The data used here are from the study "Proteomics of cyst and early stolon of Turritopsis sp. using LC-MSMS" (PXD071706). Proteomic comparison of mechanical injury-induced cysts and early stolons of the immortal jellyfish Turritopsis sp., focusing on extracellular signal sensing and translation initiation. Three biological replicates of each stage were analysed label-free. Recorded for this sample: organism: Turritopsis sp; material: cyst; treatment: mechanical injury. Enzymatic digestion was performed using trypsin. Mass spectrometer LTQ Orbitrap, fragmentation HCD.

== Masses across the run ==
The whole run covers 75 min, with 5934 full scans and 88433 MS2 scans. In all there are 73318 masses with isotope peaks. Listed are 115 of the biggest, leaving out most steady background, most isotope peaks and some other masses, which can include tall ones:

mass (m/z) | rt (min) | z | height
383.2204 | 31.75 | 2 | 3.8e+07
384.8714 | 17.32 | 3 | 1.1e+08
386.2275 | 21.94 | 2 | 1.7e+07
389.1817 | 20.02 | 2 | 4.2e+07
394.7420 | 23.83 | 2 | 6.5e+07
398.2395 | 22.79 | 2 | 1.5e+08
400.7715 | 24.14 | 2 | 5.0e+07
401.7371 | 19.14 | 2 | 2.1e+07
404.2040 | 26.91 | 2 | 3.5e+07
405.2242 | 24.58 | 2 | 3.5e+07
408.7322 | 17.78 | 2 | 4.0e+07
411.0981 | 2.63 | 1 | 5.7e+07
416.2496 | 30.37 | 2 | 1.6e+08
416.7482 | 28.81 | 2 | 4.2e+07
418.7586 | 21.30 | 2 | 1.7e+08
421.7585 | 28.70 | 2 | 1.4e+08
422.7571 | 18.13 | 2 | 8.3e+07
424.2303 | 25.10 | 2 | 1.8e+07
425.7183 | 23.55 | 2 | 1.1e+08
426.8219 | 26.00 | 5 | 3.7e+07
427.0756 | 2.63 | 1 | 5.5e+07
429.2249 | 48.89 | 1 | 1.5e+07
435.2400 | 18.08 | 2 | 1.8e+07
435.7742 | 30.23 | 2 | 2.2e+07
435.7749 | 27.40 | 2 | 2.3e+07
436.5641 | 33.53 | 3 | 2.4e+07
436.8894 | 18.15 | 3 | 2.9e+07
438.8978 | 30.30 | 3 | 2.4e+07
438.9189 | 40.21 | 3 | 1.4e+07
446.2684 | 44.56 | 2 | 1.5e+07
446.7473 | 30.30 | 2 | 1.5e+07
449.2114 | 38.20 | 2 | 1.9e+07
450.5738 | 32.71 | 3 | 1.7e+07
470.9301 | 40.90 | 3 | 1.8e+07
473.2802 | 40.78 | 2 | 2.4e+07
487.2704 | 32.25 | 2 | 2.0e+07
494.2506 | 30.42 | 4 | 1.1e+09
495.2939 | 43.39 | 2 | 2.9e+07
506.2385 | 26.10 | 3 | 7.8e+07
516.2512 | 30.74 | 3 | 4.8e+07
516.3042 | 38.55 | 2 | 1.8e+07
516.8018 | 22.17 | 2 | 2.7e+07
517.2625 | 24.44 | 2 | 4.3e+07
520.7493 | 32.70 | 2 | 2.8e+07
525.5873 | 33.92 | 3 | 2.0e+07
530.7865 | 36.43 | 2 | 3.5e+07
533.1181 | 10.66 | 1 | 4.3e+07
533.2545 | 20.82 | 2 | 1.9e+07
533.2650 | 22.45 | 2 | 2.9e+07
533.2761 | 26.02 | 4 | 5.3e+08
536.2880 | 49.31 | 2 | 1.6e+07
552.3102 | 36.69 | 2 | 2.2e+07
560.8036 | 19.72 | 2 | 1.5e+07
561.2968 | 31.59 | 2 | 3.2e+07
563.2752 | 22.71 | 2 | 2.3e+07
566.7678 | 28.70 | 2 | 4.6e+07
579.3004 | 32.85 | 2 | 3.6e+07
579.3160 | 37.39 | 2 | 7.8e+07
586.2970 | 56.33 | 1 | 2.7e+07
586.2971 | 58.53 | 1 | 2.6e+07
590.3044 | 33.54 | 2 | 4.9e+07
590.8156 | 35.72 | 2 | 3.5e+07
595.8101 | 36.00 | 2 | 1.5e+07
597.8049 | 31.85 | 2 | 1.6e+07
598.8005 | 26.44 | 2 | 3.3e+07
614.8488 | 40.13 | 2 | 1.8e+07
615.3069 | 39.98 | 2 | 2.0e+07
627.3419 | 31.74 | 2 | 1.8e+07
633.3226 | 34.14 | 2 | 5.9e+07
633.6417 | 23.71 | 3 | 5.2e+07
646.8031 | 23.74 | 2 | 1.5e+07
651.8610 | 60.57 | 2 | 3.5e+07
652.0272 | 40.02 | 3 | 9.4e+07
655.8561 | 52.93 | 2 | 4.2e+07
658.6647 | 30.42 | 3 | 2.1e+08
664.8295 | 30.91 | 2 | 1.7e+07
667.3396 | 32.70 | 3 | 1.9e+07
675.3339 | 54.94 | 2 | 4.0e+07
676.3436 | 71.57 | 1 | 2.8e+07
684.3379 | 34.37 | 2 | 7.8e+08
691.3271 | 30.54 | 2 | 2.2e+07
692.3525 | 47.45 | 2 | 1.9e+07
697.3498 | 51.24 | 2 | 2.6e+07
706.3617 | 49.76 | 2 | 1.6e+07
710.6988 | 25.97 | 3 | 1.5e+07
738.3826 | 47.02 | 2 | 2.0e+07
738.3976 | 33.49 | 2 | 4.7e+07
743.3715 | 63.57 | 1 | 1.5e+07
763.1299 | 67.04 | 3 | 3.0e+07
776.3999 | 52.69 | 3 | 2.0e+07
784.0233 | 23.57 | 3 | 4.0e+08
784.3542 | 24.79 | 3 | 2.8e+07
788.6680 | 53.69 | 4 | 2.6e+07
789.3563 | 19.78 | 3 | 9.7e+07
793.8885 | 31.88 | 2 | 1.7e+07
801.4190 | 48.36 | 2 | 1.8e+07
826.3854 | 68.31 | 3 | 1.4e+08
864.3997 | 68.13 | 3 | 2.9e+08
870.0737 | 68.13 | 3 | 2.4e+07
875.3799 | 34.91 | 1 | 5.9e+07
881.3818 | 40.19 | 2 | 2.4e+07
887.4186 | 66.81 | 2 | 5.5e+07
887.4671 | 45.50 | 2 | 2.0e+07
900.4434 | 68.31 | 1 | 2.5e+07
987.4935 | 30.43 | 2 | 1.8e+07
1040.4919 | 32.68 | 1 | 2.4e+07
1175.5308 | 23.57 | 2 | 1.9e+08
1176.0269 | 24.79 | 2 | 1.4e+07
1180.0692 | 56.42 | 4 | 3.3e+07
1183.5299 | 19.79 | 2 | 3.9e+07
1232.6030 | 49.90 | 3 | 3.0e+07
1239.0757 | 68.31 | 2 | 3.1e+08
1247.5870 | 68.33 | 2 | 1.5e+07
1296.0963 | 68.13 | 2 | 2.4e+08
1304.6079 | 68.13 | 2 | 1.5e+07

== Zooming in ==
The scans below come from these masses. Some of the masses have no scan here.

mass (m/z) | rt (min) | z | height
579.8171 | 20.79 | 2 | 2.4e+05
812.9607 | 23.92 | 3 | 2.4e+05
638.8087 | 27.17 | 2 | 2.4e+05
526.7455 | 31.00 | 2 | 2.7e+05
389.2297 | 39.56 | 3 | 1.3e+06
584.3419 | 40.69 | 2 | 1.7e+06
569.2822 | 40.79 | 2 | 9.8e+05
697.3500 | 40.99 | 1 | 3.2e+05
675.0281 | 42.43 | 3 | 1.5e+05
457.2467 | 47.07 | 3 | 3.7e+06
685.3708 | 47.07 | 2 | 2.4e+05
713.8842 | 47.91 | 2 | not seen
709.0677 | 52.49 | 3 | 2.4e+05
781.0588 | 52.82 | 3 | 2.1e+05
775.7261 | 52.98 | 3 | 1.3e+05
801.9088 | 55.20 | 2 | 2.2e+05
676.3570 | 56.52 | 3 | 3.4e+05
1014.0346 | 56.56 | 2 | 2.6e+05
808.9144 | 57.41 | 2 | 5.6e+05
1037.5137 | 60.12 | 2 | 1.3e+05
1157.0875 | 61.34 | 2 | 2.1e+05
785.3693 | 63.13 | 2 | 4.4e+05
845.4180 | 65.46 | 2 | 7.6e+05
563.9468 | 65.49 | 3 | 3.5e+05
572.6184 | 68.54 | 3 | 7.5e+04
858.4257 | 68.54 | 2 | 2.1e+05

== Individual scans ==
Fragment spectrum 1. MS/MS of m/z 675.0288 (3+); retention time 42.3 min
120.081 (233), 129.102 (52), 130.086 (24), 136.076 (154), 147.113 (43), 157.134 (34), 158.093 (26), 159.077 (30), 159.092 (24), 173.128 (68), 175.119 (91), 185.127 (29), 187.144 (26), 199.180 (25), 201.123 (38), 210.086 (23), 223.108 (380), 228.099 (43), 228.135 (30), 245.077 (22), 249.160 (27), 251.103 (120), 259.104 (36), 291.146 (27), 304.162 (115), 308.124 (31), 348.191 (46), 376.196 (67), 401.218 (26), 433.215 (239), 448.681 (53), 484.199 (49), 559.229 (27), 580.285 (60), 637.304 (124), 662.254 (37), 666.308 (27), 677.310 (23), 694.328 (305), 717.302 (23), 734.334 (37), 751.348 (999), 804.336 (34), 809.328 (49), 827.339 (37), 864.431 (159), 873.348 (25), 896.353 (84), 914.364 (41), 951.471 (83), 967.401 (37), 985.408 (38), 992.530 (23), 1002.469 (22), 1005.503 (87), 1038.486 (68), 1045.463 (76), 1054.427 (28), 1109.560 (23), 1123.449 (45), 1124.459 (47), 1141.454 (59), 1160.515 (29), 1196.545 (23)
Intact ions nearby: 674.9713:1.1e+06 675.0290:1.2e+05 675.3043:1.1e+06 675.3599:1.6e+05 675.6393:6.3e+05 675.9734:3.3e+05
Marked peaks:
  175.119 y_1
  304.162 y_2
  401.218 y_3
  1005.503 y_8
  185.127 b_2
  348.191 b_3
  158.093 y_1-17
  157.134 a_2
  136.076 imm Y
Best hit: ALYLIATNGTPELQHPER
Probability: 35%
Other contenders: something unlisted - 65%

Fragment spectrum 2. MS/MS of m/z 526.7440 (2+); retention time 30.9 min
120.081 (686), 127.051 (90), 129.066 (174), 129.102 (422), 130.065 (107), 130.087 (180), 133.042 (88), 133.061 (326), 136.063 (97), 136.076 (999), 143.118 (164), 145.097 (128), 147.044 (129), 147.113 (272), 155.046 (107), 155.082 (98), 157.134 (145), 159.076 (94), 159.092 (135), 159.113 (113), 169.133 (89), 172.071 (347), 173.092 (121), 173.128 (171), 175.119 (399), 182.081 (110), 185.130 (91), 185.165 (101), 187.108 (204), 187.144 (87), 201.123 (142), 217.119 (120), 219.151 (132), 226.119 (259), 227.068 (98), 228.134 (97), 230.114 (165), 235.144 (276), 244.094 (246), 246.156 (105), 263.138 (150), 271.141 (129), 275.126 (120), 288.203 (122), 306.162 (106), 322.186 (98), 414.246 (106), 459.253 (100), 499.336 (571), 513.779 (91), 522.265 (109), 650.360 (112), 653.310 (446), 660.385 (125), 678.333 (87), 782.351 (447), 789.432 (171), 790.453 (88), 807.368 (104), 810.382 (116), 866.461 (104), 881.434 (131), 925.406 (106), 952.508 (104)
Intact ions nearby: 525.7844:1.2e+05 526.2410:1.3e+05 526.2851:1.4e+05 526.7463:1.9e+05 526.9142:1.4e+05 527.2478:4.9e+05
Marked peaks:
  175.119 y_1
  246.156 y_2
  522.265 y_4
  653.310 y_5
  782.351 y_6
  881.434 y_7
  172.071 b_2
  271.141 b_3
  155.046 b_2-17
  120.081 imm F
Best hit: GNVEMFEAR
Probability: 99%

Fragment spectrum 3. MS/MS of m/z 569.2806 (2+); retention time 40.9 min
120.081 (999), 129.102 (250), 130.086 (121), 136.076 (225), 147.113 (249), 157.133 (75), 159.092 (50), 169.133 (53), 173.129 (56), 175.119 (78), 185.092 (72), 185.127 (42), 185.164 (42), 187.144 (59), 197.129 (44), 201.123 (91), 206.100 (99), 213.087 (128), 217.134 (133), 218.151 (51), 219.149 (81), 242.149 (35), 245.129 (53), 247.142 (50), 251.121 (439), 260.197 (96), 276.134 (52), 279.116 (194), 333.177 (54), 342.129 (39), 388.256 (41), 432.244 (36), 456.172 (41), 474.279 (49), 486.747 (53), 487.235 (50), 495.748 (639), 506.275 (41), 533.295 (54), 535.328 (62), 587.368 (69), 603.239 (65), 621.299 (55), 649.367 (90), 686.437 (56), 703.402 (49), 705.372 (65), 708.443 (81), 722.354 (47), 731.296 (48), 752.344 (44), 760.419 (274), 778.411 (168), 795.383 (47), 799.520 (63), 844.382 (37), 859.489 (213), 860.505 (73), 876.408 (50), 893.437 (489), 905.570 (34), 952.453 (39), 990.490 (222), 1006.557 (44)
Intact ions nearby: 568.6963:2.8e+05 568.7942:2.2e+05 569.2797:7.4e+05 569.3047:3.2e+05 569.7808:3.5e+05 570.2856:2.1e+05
Marked peaks:
  147.113 y_1
  260.197 y_2
  388.256 y_3
  535.328 y_4
  649.367 y_5
  778.411 y_6
  893.437 y_7
  990.490 y_8
  495.748 y_8^2+
  245.129 b_2
  603.239 b_5
  129.102 y_1-18
  130.086 y_1-17
  876.408 y_7-17
  486.747 y_8-18^2+
  487.235 y_8-17^2+
  217.134 a_2
  185.092 internal-PD-28
  213.087 internal-PD
  242.149 internal-QI
  276.134 internal-FQ
  342.129 internal-PDE
  456.172 internal-PDEN
  731.296 internal-PDENFQ
  120.081 imm F
Best hit: FPDENFQIK
Probability: 99%

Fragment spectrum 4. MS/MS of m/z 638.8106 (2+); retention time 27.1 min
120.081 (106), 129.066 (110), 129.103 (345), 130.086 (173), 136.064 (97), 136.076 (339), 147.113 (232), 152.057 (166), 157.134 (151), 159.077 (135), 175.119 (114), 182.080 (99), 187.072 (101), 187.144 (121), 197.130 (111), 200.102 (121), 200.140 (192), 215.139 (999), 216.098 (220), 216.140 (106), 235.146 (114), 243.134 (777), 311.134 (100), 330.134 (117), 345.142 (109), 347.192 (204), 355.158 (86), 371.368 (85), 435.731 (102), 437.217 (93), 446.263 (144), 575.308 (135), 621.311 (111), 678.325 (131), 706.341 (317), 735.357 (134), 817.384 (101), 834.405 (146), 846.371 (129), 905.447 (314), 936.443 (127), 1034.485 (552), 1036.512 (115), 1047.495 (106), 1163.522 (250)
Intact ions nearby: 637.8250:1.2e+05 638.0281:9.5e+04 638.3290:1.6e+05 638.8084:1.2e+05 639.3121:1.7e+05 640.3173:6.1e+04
Marked peaks: no assignments
Best hit: unknown

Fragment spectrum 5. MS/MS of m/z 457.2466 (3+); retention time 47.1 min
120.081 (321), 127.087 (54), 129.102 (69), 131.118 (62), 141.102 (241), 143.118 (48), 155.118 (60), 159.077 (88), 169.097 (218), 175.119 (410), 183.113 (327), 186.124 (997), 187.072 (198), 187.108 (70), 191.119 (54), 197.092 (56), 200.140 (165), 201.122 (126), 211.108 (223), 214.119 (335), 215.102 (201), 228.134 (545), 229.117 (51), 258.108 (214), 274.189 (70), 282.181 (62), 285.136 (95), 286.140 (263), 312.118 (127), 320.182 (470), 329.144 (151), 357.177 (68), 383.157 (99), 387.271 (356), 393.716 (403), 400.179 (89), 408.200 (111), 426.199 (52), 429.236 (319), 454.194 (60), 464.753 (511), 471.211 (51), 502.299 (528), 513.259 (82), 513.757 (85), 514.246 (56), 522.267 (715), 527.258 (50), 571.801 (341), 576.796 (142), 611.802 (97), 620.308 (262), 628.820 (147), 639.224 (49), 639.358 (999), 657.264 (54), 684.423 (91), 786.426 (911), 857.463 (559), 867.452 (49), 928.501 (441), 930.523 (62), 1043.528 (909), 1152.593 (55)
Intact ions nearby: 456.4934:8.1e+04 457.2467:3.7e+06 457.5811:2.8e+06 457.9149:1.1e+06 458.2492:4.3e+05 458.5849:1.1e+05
Marked peaks:
  175.119 y_1
  274.189 y_2
  387.271 y_3
  502.299 y_4
  639.358 y_5
  320.182 y_5^2+
  786.426 y_6
  393.716 y_6^2+
  857.463 y_7
  429.236 y_7^2+
  928.501 y_8
  464.753 y_8^2+
  1043.528 y_9
  522.267 y_9^2+
  571.801 y_10^2+
  628.820 y_11^2+
  228.134 b_2
  513.757 y_9-17^2+
  620.308 y_11-17^2+
  211.108 b_2-17
  200.140 a_2
  159.077 internal-DA-28
  186.124 internal-NV-28
  187.072 internal-DA
  187.108 internal-VD-28
  201.122 internal-DL-28
  214.119 internal-NV
  215.102 internal-VD
  229.117 internal-DL
  258.108 internal-DAA
  285.136 internal-FH
  286.140 internal-VDA
  329.144 internal-NVD
  357.177 internal-VDAA
  120.081 imm F
Best hit: INVDAAFHDLVR
Probability: 99%

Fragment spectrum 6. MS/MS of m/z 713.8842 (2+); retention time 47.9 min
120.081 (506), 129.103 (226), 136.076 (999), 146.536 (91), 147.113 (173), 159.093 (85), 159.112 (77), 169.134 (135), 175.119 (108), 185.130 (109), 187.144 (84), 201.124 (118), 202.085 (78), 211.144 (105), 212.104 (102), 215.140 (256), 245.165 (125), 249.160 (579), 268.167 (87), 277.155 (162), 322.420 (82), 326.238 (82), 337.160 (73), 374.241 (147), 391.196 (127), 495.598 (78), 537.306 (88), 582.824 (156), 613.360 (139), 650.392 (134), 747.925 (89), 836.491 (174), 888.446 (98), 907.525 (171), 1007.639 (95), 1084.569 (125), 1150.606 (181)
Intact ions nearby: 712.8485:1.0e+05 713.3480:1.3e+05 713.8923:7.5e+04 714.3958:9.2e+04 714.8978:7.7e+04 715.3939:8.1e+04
Marked peaks:
  147.113 y_1
  374.241 y_3
  537.306 y_4
  650.392 y_5
  836.491 y_7
  907.525 y_8
  1150.606 y_10
  277.155 b_2
  391.196 b_3
  129.103 y_1-18
  249.160 a_2
  136.076 imm Y
Best hit: YLNEASVLYNLK
Probability: 99%

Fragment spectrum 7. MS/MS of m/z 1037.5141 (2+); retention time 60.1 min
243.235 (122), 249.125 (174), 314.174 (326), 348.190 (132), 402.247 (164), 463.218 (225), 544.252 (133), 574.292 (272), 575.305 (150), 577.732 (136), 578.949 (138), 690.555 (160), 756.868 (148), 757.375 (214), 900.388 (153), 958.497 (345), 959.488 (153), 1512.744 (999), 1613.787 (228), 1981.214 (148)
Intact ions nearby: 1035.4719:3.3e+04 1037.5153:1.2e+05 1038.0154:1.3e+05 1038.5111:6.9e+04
Marked peaks:
  402.247 y_3
  574.292 y_5
  958.497 y_9
  1512.744 y_14
  756.868 y_14^2+
  1613.787 y_15
  314.174 b_3
  249.125 internal-FT
  348.190 internal-VFT
  463.218 internal-DVFT
  757.375 y_14^2+ iso1
Best hit: VDVFTPEDNVGDVIGDLNR
Probability: 90%

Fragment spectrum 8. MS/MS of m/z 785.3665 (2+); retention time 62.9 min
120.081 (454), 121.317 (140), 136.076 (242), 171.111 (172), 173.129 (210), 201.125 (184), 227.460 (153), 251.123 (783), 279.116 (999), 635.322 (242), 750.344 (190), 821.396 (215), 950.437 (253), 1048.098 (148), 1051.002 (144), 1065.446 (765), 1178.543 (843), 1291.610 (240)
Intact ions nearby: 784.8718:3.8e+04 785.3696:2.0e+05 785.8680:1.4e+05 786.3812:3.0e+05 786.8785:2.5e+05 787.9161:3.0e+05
Marked peaks:
  635.322 y_5
  750.344 y_6
  821.396 y_7
  950.437 y_8
  1065.446 y_9
  1178.543 y_10
  1291.610 y_11
  279.116 b_2
  251.123 a_2
  173.129 internal-LS-28
  201.125 internal-LS
  120.081 imm F
Best hit: MFILDEADEMLSR
Probability: 99%

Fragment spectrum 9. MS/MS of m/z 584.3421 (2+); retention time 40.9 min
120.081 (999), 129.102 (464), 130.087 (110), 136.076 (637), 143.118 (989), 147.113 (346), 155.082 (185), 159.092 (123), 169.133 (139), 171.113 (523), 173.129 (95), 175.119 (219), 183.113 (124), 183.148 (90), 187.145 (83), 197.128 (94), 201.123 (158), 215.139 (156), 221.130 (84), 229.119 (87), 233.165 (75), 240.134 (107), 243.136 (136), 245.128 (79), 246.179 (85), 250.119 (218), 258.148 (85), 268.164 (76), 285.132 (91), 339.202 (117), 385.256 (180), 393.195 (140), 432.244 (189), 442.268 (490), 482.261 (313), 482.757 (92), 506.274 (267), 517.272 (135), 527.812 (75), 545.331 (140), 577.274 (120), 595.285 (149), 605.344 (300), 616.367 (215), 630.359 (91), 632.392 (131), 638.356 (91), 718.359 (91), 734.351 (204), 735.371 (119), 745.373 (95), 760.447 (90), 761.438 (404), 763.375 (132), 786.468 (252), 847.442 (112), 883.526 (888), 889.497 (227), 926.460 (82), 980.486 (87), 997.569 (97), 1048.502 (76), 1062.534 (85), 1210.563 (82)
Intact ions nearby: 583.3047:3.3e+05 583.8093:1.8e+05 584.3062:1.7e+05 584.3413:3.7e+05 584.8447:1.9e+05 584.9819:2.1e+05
Marked peaks:
  147.113 y_1
  246.179 y_2
  432.244 y_4
  545.331 y_5
  616.367 y_6
  786.468 y_8
  883.526 y_9
  442.268 y_9^2+
  997.569 y_10
  171.113 b_2
  129.102 y_1-18
  130.087 y_1-17
  605.344 b_7-18
  143.118 a_2
  268.164 internal-PGL
  339.202 internal-PGLA
Best hit: GLNPGLAIGEVK
Probability: 99%

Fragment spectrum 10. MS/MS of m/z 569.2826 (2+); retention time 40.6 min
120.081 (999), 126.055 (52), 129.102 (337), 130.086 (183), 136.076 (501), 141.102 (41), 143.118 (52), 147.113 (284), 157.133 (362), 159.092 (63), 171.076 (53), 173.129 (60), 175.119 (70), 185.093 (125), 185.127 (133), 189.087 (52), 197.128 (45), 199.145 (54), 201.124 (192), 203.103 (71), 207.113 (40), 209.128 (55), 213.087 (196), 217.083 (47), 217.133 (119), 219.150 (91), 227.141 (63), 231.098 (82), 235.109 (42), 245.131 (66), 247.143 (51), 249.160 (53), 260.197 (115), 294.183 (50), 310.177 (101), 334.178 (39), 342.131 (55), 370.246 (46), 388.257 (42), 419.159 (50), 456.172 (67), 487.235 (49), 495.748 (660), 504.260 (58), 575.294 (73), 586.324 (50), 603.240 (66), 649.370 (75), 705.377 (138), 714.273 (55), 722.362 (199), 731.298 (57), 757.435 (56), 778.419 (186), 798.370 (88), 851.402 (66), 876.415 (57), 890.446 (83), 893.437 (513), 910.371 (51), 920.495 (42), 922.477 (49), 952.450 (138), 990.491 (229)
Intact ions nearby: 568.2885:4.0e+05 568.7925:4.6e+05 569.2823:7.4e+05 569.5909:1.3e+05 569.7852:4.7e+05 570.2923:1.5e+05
The same precursor as scan 3 and at about the same time. The peaks in common include that scan's y_1, y_2, y_3, y_5, y_6, y_7, y_8 and y_8^2+.
Marked peaks:
  147.113 y_1
  260.197 y_2
  388.257 y_3
  649.370 y_5
  778.419 y_6
  893.437 y_7
  990.491 y_8
  495.748 y_8^2+
  245.131 b_2
  603.240 b_5
  129.102 y_1-18
  130.086 y_1-17
  370.246 y_3-18
  876.415 y_7-17
  487.235 y_8-17^2+
  217.133 a_2
  185.093 internal-PD-28
  213.087 internal-PD
  342.131 internal-PDE
  456.172 internal-PDEN
  731.298 internal-PDENFQ
  120.081 imm F
Best hit: FPDENFQIK
Probability: 99%

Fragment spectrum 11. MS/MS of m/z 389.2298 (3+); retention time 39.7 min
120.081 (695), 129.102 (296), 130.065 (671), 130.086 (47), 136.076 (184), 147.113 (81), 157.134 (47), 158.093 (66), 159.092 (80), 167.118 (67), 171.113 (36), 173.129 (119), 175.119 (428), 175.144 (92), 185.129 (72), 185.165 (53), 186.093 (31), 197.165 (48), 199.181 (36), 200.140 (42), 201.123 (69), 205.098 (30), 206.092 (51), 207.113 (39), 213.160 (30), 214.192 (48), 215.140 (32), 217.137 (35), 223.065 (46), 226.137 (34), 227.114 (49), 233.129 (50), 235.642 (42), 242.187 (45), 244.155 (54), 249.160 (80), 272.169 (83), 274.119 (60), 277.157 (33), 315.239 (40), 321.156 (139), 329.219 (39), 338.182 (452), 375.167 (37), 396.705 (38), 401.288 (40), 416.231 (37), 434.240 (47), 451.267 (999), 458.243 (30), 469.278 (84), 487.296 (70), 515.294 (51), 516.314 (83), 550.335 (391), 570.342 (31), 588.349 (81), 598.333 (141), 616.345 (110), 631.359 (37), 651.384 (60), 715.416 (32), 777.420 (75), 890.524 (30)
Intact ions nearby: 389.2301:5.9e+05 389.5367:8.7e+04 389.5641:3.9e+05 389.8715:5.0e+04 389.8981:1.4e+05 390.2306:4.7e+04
Marked peaks:
  175.119 y_1
  338.182 y_2
  451.267 y_3
  226.137 y_3^2+
  550.335 y_4
  651.384 y_5
  242.187 b_2
  329.219 b_3
  515.294 b_4
  616.345 b_5
  715.416 b_6
  158.093 y_1-17
  321.156 y_2-17
  434.240 y_3-17
  598.333 b_5-18
  214.192 a_2
  588.349 a_5
  173.129 internal-IS-28
  185.165 internal-VL-28
  201.123 internal-IS
  213.160 internal-VL
  249.160 internal-LY-28
  274.119 internal-SW
  277.157 internal-LY
  375.167 internal-SWT
  136.076 imm Y
  159.092 imm W
Best hit: KISWTVLYR
Probability: 99%

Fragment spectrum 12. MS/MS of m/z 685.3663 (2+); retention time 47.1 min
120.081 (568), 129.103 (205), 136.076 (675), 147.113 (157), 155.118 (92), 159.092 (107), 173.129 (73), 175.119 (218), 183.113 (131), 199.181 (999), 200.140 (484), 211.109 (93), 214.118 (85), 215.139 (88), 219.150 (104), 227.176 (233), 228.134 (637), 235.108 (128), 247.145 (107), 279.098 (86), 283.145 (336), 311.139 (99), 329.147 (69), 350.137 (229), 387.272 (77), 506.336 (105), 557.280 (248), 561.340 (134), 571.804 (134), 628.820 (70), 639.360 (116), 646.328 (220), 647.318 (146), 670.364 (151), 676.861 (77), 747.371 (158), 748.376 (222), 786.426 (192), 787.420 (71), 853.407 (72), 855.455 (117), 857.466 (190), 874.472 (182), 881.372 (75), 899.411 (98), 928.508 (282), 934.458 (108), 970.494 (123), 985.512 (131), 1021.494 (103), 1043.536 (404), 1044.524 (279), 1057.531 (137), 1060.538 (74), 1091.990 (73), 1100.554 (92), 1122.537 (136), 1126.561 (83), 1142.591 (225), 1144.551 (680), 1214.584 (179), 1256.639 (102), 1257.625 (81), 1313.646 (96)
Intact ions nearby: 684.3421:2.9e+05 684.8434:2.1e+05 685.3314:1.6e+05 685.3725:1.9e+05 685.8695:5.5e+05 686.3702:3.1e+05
The same neutral mass as scan 5, at another charge and at about the same time. Recurring here: scan 5's y_3, y_5, y_6, y_7, y_8, y_9, y_10^2+ and y_11^2+.
Marked peaks:
  175.119 y_1
  387.272 y_3
  639.360 y_5
  786.426 y_6
  857.466 y_7
  928.508 y_8
  1043.536 y_9
  1142.591 y_10
  571.804 y_10^2+
  1256.639 y_11
  628.820 y_11^2+
  228.134 b_2
  211.109 b_2-17
  200.140 a_2
  676.861 p-17^2+
  329.147 internal-NVD
  120.081 imm F
Best hit: INVDAAFHDLVR
Probability: 99%

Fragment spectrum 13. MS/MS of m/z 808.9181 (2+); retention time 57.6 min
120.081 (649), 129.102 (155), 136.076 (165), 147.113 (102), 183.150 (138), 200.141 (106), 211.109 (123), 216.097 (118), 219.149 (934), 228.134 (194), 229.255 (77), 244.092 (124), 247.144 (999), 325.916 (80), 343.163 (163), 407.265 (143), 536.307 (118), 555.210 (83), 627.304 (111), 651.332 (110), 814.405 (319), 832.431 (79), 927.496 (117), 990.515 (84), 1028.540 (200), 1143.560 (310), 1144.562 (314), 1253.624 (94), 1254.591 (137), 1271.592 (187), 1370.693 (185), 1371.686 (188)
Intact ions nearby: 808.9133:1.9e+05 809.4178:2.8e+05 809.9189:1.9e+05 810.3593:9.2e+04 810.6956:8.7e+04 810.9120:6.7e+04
Marked peaks:
  147.113 y_1
  536.307 y_4
  651.332 y_5
  814.405 y_6
  927.496 y_7
  1028.540 y_8
  1143.560 y_9
  1271.592 y_10
  1370.693 y_11
  247.144 b_2
  129.102 y_1-18
  1253.624 y_10-18
  1254.591 y_10-17
  627.304 y_10-18^2+
  219.149 a_2
  200.141 internal-VQ-28
  216.097 internal-QD-28
  228.134 internal-VQ
  244.092 internal-QD
  343.163 internal-VQD
  120.081 imm F
  136.076 imm Y
  1144.562 y_9 iso1
  1371.686 y_11 iso1
Best hit: VFVQDTIYDE[+14.0157]FVK
Probability: 55%
Other contenders: something unlisted - 45%

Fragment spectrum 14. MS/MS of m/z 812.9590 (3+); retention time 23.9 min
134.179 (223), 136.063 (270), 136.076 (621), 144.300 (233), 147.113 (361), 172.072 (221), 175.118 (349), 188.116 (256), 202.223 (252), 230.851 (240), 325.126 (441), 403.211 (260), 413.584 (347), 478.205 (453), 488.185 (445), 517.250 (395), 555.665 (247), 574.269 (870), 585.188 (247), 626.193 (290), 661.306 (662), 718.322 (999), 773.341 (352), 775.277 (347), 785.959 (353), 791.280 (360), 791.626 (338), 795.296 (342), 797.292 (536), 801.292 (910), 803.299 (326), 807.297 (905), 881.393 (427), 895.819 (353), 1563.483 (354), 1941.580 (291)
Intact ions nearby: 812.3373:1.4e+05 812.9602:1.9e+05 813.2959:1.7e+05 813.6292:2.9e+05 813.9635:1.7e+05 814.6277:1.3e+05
Marked peaks: no assignments
Best hit: none found

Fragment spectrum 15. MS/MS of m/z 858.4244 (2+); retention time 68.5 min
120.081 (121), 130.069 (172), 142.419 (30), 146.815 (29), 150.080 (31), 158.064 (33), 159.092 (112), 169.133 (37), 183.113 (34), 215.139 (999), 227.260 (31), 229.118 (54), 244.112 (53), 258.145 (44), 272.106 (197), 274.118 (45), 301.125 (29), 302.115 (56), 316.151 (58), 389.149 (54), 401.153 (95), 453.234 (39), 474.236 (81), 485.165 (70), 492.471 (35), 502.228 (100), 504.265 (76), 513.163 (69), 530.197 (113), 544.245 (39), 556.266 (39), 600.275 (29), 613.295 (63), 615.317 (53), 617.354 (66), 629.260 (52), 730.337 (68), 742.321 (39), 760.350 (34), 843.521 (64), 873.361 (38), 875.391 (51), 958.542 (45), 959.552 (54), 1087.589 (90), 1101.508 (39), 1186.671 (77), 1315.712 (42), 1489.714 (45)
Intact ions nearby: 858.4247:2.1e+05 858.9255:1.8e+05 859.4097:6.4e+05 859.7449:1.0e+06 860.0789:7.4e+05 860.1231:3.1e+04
Marked peaks:
  504.265 y_4
  617.354 y_5
  843.521 y_7
  958.542 y_8
  1087.589 y_9
  1186.671 y_10
  1315.712 y_11
  158.064 b_1
  272.106 b_2
  401.153 b_3
  530.197 b_4
  629.260 b_5
  258.145 y_2-18
  513.163 b_4-17
  130.069 a_1
  244.112 a_2
  959.552 y_8 iso1
Best hit: [+26.0157]-MNEEVEDLLLDLEK
Probability: 85%
Other contenders: something unlisted - 15%

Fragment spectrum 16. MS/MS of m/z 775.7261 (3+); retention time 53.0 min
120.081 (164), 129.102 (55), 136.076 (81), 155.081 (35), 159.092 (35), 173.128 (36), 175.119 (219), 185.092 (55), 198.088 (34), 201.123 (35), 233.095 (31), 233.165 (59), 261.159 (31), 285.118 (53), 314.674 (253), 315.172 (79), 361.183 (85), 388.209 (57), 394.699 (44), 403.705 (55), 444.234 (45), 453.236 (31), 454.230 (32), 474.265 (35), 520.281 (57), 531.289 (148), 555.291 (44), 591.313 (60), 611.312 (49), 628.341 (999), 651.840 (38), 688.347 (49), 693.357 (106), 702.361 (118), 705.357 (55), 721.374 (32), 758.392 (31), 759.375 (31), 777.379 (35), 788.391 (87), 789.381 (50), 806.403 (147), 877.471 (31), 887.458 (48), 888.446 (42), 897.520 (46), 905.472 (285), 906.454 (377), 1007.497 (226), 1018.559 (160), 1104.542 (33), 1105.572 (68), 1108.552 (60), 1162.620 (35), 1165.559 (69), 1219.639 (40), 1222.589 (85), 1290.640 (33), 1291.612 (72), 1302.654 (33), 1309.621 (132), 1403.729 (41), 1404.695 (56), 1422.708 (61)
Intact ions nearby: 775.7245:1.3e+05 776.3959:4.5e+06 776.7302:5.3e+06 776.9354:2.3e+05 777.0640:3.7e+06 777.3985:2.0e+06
Marked peaks:
  175.119 y_1
  361.183 y_3
  474.265 y_4
  531.289 y_5
  628.341 y_6
  314.674 y_6^2+
  388.209 y_7^2+
  906.454 y_8
  1007.497 y_9
  1108.552 y_10
  1165.559 y_11
  1222.589 y_12
  1309.621 y_13
  1422.708 y_14
  520.281 b_4
  611.312 y_6-17
  888.446 y_8-18
  1291.612 y_13-18
  1404.695 y_14-18
  155.081 internal-PG
  173.128 internal-LS-28
  201.123 internal-LS
  233.095 internal-TM
  454.230 internal-PGIAD
  120.081 imm F
  136.076 imm Y
Best hit: KDLYGNIVLSGGTTMFPGIADR
Probability: 90%

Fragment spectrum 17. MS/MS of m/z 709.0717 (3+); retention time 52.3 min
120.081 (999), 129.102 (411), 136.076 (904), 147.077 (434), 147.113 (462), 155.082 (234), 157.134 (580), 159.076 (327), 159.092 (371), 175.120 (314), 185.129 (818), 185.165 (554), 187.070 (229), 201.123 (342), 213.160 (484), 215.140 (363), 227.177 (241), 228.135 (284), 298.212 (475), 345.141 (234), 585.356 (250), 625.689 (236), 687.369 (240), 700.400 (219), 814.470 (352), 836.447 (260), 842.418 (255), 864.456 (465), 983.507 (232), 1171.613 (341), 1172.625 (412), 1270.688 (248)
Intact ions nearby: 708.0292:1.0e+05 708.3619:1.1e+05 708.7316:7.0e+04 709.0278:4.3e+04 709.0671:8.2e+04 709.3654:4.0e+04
Marked peaks:
  147.113 y_1
  585.356 y_5
  836.447 y_7
  1171.613 y_10
  1270.688 y_11
  864.456 y_16^2+
  185.129 b_2
  298.212 b_3
  129.102 y_1-18
  157.134 a_2
  345.141 internal-TGGE
  120.081 imm F
  1172.625 y_10 iso1
Best hit: LALVTGGEIVSTFHNPELVK selected as M+1
Probability: 90%

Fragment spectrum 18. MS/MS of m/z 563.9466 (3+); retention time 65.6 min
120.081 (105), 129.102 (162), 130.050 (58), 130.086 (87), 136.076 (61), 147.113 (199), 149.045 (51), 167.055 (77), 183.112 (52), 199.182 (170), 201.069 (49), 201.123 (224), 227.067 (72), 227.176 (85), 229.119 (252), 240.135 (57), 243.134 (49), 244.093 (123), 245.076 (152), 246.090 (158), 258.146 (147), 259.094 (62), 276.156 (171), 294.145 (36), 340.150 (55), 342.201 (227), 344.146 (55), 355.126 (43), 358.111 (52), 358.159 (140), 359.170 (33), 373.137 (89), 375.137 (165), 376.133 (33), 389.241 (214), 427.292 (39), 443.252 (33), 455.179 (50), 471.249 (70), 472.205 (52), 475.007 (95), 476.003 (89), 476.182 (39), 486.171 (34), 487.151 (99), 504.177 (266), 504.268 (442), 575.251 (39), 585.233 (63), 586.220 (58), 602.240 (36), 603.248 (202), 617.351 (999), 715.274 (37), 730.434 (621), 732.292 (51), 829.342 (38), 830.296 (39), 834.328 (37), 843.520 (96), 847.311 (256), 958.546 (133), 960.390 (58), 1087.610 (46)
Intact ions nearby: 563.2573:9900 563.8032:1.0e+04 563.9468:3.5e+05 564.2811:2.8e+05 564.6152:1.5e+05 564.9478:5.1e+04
Against scan 15, this peptide measures about 26.02 Da lighter. Shared peaks include scan 15's y_4, y_5, y_7 and y_8. Moved by the same mass: scan 15's b_2 to 246.090, b_3 to 375.137, b_4 to 504.177, b_5 to 603.248.
Marked peaks:
  147.113 y_1
  276.156 y_2
  389.241 y_3
  504.268 y_4
  617.351 y_5
  730.434 y_6
  843.520 y_7
  958.546 y_8
  246.090 b_2
  375.137 b_3
  504.177 b_4
  603.248 b_5
  732.292 b_6
  847.311 b_7
  960.390 b_8
  129.102 y_1-18
  130.086 y_1-17
  258.146 y_2-18
  358.111 b_3-17
  486.171 b_4-18
  487.151 b_4-17
  585.233 b_5-18
  586.220 b_5-17
  830.296 b_7-17
  476.182 a_4
  575.251 a_5
  199.182 internal-LL-28
  201.123 internal-EV-28
  227.067 internal-ED-18
  227.176 internal-LL
  229.119 internal-EV
  243.134 internal-LE
  244.093 internal-NE
  245.076 internal-ED
  259.094 internal-EE
  340.150 internal-EEV-18
  342.201 internal-DLL
  344.146 internal-VED
  355.126 internal-NEE-18
  358.159 internal-EEV
  373.137 internal-NEE
  471.249 internal-EDLL
  472.205 internal-NEEV
Best hit: MNEEVEDLLLDLEK
Probability: 99%

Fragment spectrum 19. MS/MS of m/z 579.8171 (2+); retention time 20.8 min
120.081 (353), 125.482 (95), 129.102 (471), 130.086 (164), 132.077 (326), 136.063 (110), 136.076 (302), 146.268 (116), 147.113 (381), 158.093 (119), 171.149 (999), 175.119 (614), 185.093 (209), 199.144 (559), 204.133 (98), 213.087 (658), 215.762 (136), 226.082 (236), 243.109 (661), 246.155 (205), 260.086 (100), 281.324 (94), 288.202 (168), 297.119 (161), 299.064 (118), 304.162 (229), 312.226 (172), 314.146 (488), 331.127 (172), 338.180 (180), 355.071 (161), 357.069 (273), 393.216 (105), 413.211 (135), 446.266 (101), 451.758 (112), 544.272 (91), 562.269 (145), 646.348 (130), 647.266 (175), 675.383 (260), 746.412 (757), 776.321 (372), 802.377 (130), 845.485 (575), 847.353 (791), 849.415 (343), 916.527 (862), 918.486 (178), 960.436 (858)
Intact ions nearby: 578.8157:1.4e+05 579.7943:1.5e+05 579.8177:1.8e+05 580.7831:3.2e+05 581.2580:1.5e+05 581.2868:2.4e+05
Marked peaks:
  175.119 y_1
  675.383 y_6
  746.412 y_7
  845.485 y_8
  916.527 y_9
  243.109 b_2
  314.146 b_3
  413.211 b_4
  158.093 y_1-17
  226.082 b_2-17
  297.119 b_3-17
Best hit: NQAVASTAIQR
Probability: 99%

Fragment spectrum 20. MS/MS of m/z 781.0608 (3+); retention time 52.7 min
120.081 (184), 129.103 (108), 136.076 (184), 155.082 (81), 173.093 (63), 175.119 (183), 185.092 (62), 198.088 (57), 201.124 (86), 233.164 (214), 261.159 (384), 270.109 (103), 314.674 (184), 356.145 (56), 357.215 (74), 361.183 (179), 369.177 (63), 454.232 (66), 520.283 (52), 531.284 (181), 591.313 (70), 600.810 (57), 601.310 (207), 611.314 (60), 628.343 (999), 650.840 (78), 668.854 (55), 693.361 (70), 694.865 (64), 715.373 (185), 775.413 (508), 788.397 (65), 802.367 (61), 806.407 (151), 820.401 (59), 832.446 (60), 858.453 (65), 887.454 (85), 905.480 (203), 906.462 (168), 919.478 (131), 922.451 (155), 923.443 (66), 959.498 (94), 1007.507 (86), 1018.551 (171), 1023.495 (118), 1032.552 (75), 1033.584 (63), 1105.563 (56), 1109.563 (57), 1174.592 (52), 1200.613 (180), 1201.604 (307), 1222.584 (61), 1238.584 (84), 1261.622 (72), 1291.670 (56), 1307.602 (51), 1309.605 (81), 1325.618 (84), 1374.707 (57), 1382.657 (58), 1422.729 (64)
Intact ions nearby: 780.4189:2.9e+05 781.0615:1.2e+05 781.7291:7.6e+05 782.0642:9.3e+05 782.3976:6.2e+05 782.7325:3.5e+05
Compared with scan 16, this peptide measures about 16.00 Da heavier. Recurring here: scan 16's b_4, y_1, y_3, y_5, y_6 and y_6^2+. Moved by the same mass: that scan's y_8 to 922.451, y_9 to 1023.495, y_12 to 1238.584, y_13 to 1325.618.
Marked peaks:
  175.119 y_1
  361.183 y_3
  531.284 y_5
  628.343 y_6
  314.674 y_6^2+
  775.413 y_7
  922.451 y_8
  1023.495 y_9
  1238.584 y_12
  1325.618 y_13
  357.215 b_3
  520.283 b_4
  611.314 y_6-17
  858.453 y_8-64
  959.498 y_9-64
  1174.592 y_12-64
  1261.622 y_13-64
  1307.602 y_13-18
  1374.707 y_14-64
  1200.613 b_12-17
  600.810 b_12-17^2+
  155.082 internal-PG
  201.124 internal-LS
  454.232 internal-PGIAD
  120.081 imm F
  136.076 imm Y
Best hit: KDLYGNIVLSGGTTM[+15.9949]FPGIADR
Probability: 90%

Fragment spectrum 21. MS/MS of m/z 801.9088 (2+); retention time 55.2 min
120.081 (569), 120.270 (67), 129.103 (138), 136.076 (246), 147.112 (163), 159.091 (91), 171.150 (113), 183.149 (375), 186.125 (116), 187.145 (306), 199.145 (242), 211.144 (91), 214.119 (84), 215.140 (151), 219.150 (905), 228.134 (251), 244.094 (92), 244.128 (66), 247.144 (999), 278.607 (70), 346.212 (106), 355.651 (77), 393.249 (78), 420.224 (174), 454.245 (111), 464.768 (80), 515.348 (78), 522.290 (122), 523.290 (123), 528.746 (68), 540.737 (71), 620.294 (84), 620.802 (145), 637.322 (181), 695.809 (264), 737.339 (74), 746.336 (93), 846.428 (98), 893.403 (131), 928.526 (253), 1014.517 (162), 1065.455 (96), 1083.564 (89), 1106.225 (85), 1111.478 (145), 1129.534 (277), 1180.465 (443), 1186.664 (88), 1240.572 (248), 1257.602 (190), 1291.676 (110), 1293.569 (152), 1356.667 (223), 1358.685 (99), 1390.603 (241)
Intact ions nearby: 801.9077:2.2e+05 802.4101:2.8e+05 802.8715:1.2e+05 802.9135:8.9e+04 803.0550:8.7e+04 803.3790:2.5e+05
Marked peaks:
  147.112 y_1
  393.249 y_3
  522.290 y_4
  637.322 y_5
  1014.517 y_8
  1129.534 y_9
  1257.602 y_10
  1356.667 y_11
  247.144 b_2
  346.212 b_3
  129.103 y_1-18
  620.294 y_5-17
  1240.572 y_10-17
  219.150 a_2
  187.145 internal-TI-28
  215.140 internal-TI
  228.134 internal-VQ
  244.094 internal-QD
  120.081 imm F
  136.076 imm Y
Best hit: VFVQDTIYDEFVK
Probability: 99%

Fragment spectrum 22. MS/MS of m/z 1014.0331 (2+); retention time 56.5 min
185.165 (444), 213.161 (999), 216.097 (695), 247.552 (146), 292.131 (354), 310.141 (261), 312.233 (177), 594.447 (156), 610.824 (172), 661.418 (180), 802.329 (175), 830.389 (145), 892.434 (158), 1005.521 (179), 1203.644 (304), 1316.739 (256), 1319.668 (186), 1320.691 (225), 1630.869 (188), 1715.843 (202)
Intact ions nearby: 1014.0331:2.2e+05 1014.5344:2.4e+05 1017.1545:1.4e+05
Marked peaks:
  310.141 y_2
  1715.843 y_14
  213.161 b_2
  312.233 b_3
  1203.644 b_10
  1316.739 b_11
  292.131 y_2-18
  185.165 a_2
  1005.521 p-17^2+
  216.097 internal-SQ
Best hit: LVVPITEHWQISQVSQY
Probability: 90%

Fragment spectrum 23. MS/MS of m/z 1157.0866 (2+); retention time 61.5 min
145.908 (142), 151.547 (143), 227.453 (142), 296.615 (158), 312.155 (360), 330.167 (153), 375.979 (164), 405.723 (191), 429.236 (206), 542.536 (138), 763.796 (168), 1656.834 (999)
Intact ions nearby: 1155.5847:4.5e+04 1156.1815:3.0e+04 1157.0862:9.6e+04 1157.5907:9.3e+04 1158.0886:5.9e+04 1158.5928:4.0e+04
Marked peaks:
  1656.834 y_15
  330.167 b_3
  429.236 b_4
  312.155 b_3-18
Best hit: ETVVEVPNVSWEDIGGLENVK
Probability: 35%
Other contenders: something unlisted - 65%

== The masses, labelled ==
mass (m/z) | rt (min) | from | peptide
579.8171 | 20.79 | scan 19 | NQAVASTAIQR
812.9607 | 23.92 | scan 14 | no label
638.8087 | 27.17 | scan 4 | no label
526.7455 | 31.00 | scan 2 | GNVEMFEAR
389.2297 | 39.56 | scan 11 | KISWTVLYR
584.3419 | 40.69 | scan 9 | GLNPGLAIGEVK
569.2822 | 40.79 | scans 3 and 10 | FPDENFQIK
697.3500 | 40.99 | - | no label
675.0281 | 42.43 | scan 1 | ALYLIATNGTPELQHPER (only a guess)
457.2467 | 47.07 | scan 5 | INVDAAFHDLVR
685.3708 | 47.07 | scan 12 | INVDAAFHDLVR
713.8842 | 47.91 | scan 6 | YLNEASVLYNLK
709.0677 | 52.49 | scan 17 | LALVTGGEIVSTFHNPELVK selected as M+1
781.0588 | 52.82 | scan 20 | KDLYGNIVLSGGTTM[+15.9949]FPGIADR
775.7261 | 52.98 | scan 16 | KDLYGNIVLSGGTTMFPGIADR
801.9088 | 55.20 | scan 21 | VFVQDTIYDEFVK
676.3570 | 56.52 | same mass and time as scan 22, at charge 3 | LVVPITEHWQISQVSQY
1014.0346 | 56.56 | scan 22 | LVVPITEHWQISQVSQY
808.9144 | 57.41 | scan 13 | VFVQDTIYDE[+14.0157]FVK (uncertain)
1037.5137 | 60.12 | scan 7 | VDVFTPEDNVGDVIGDLNR
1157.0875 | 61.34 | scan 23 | ETVVEVPNVSWEDIGGLENVK (only a guess)
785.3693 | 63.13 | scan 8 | MFILDEADEMLSR
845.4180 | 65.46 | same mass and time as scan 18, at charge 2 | MNEEVEDLLLDLEK
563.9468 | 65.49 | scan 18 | MNEEVEDLLLDLEK
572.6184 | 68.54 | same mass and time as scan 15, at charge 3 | [+26.0157]-MNEEVEDLLLDLEK
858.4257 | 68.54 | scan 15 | [+26.0157]-MNEEVEDLLLDLEK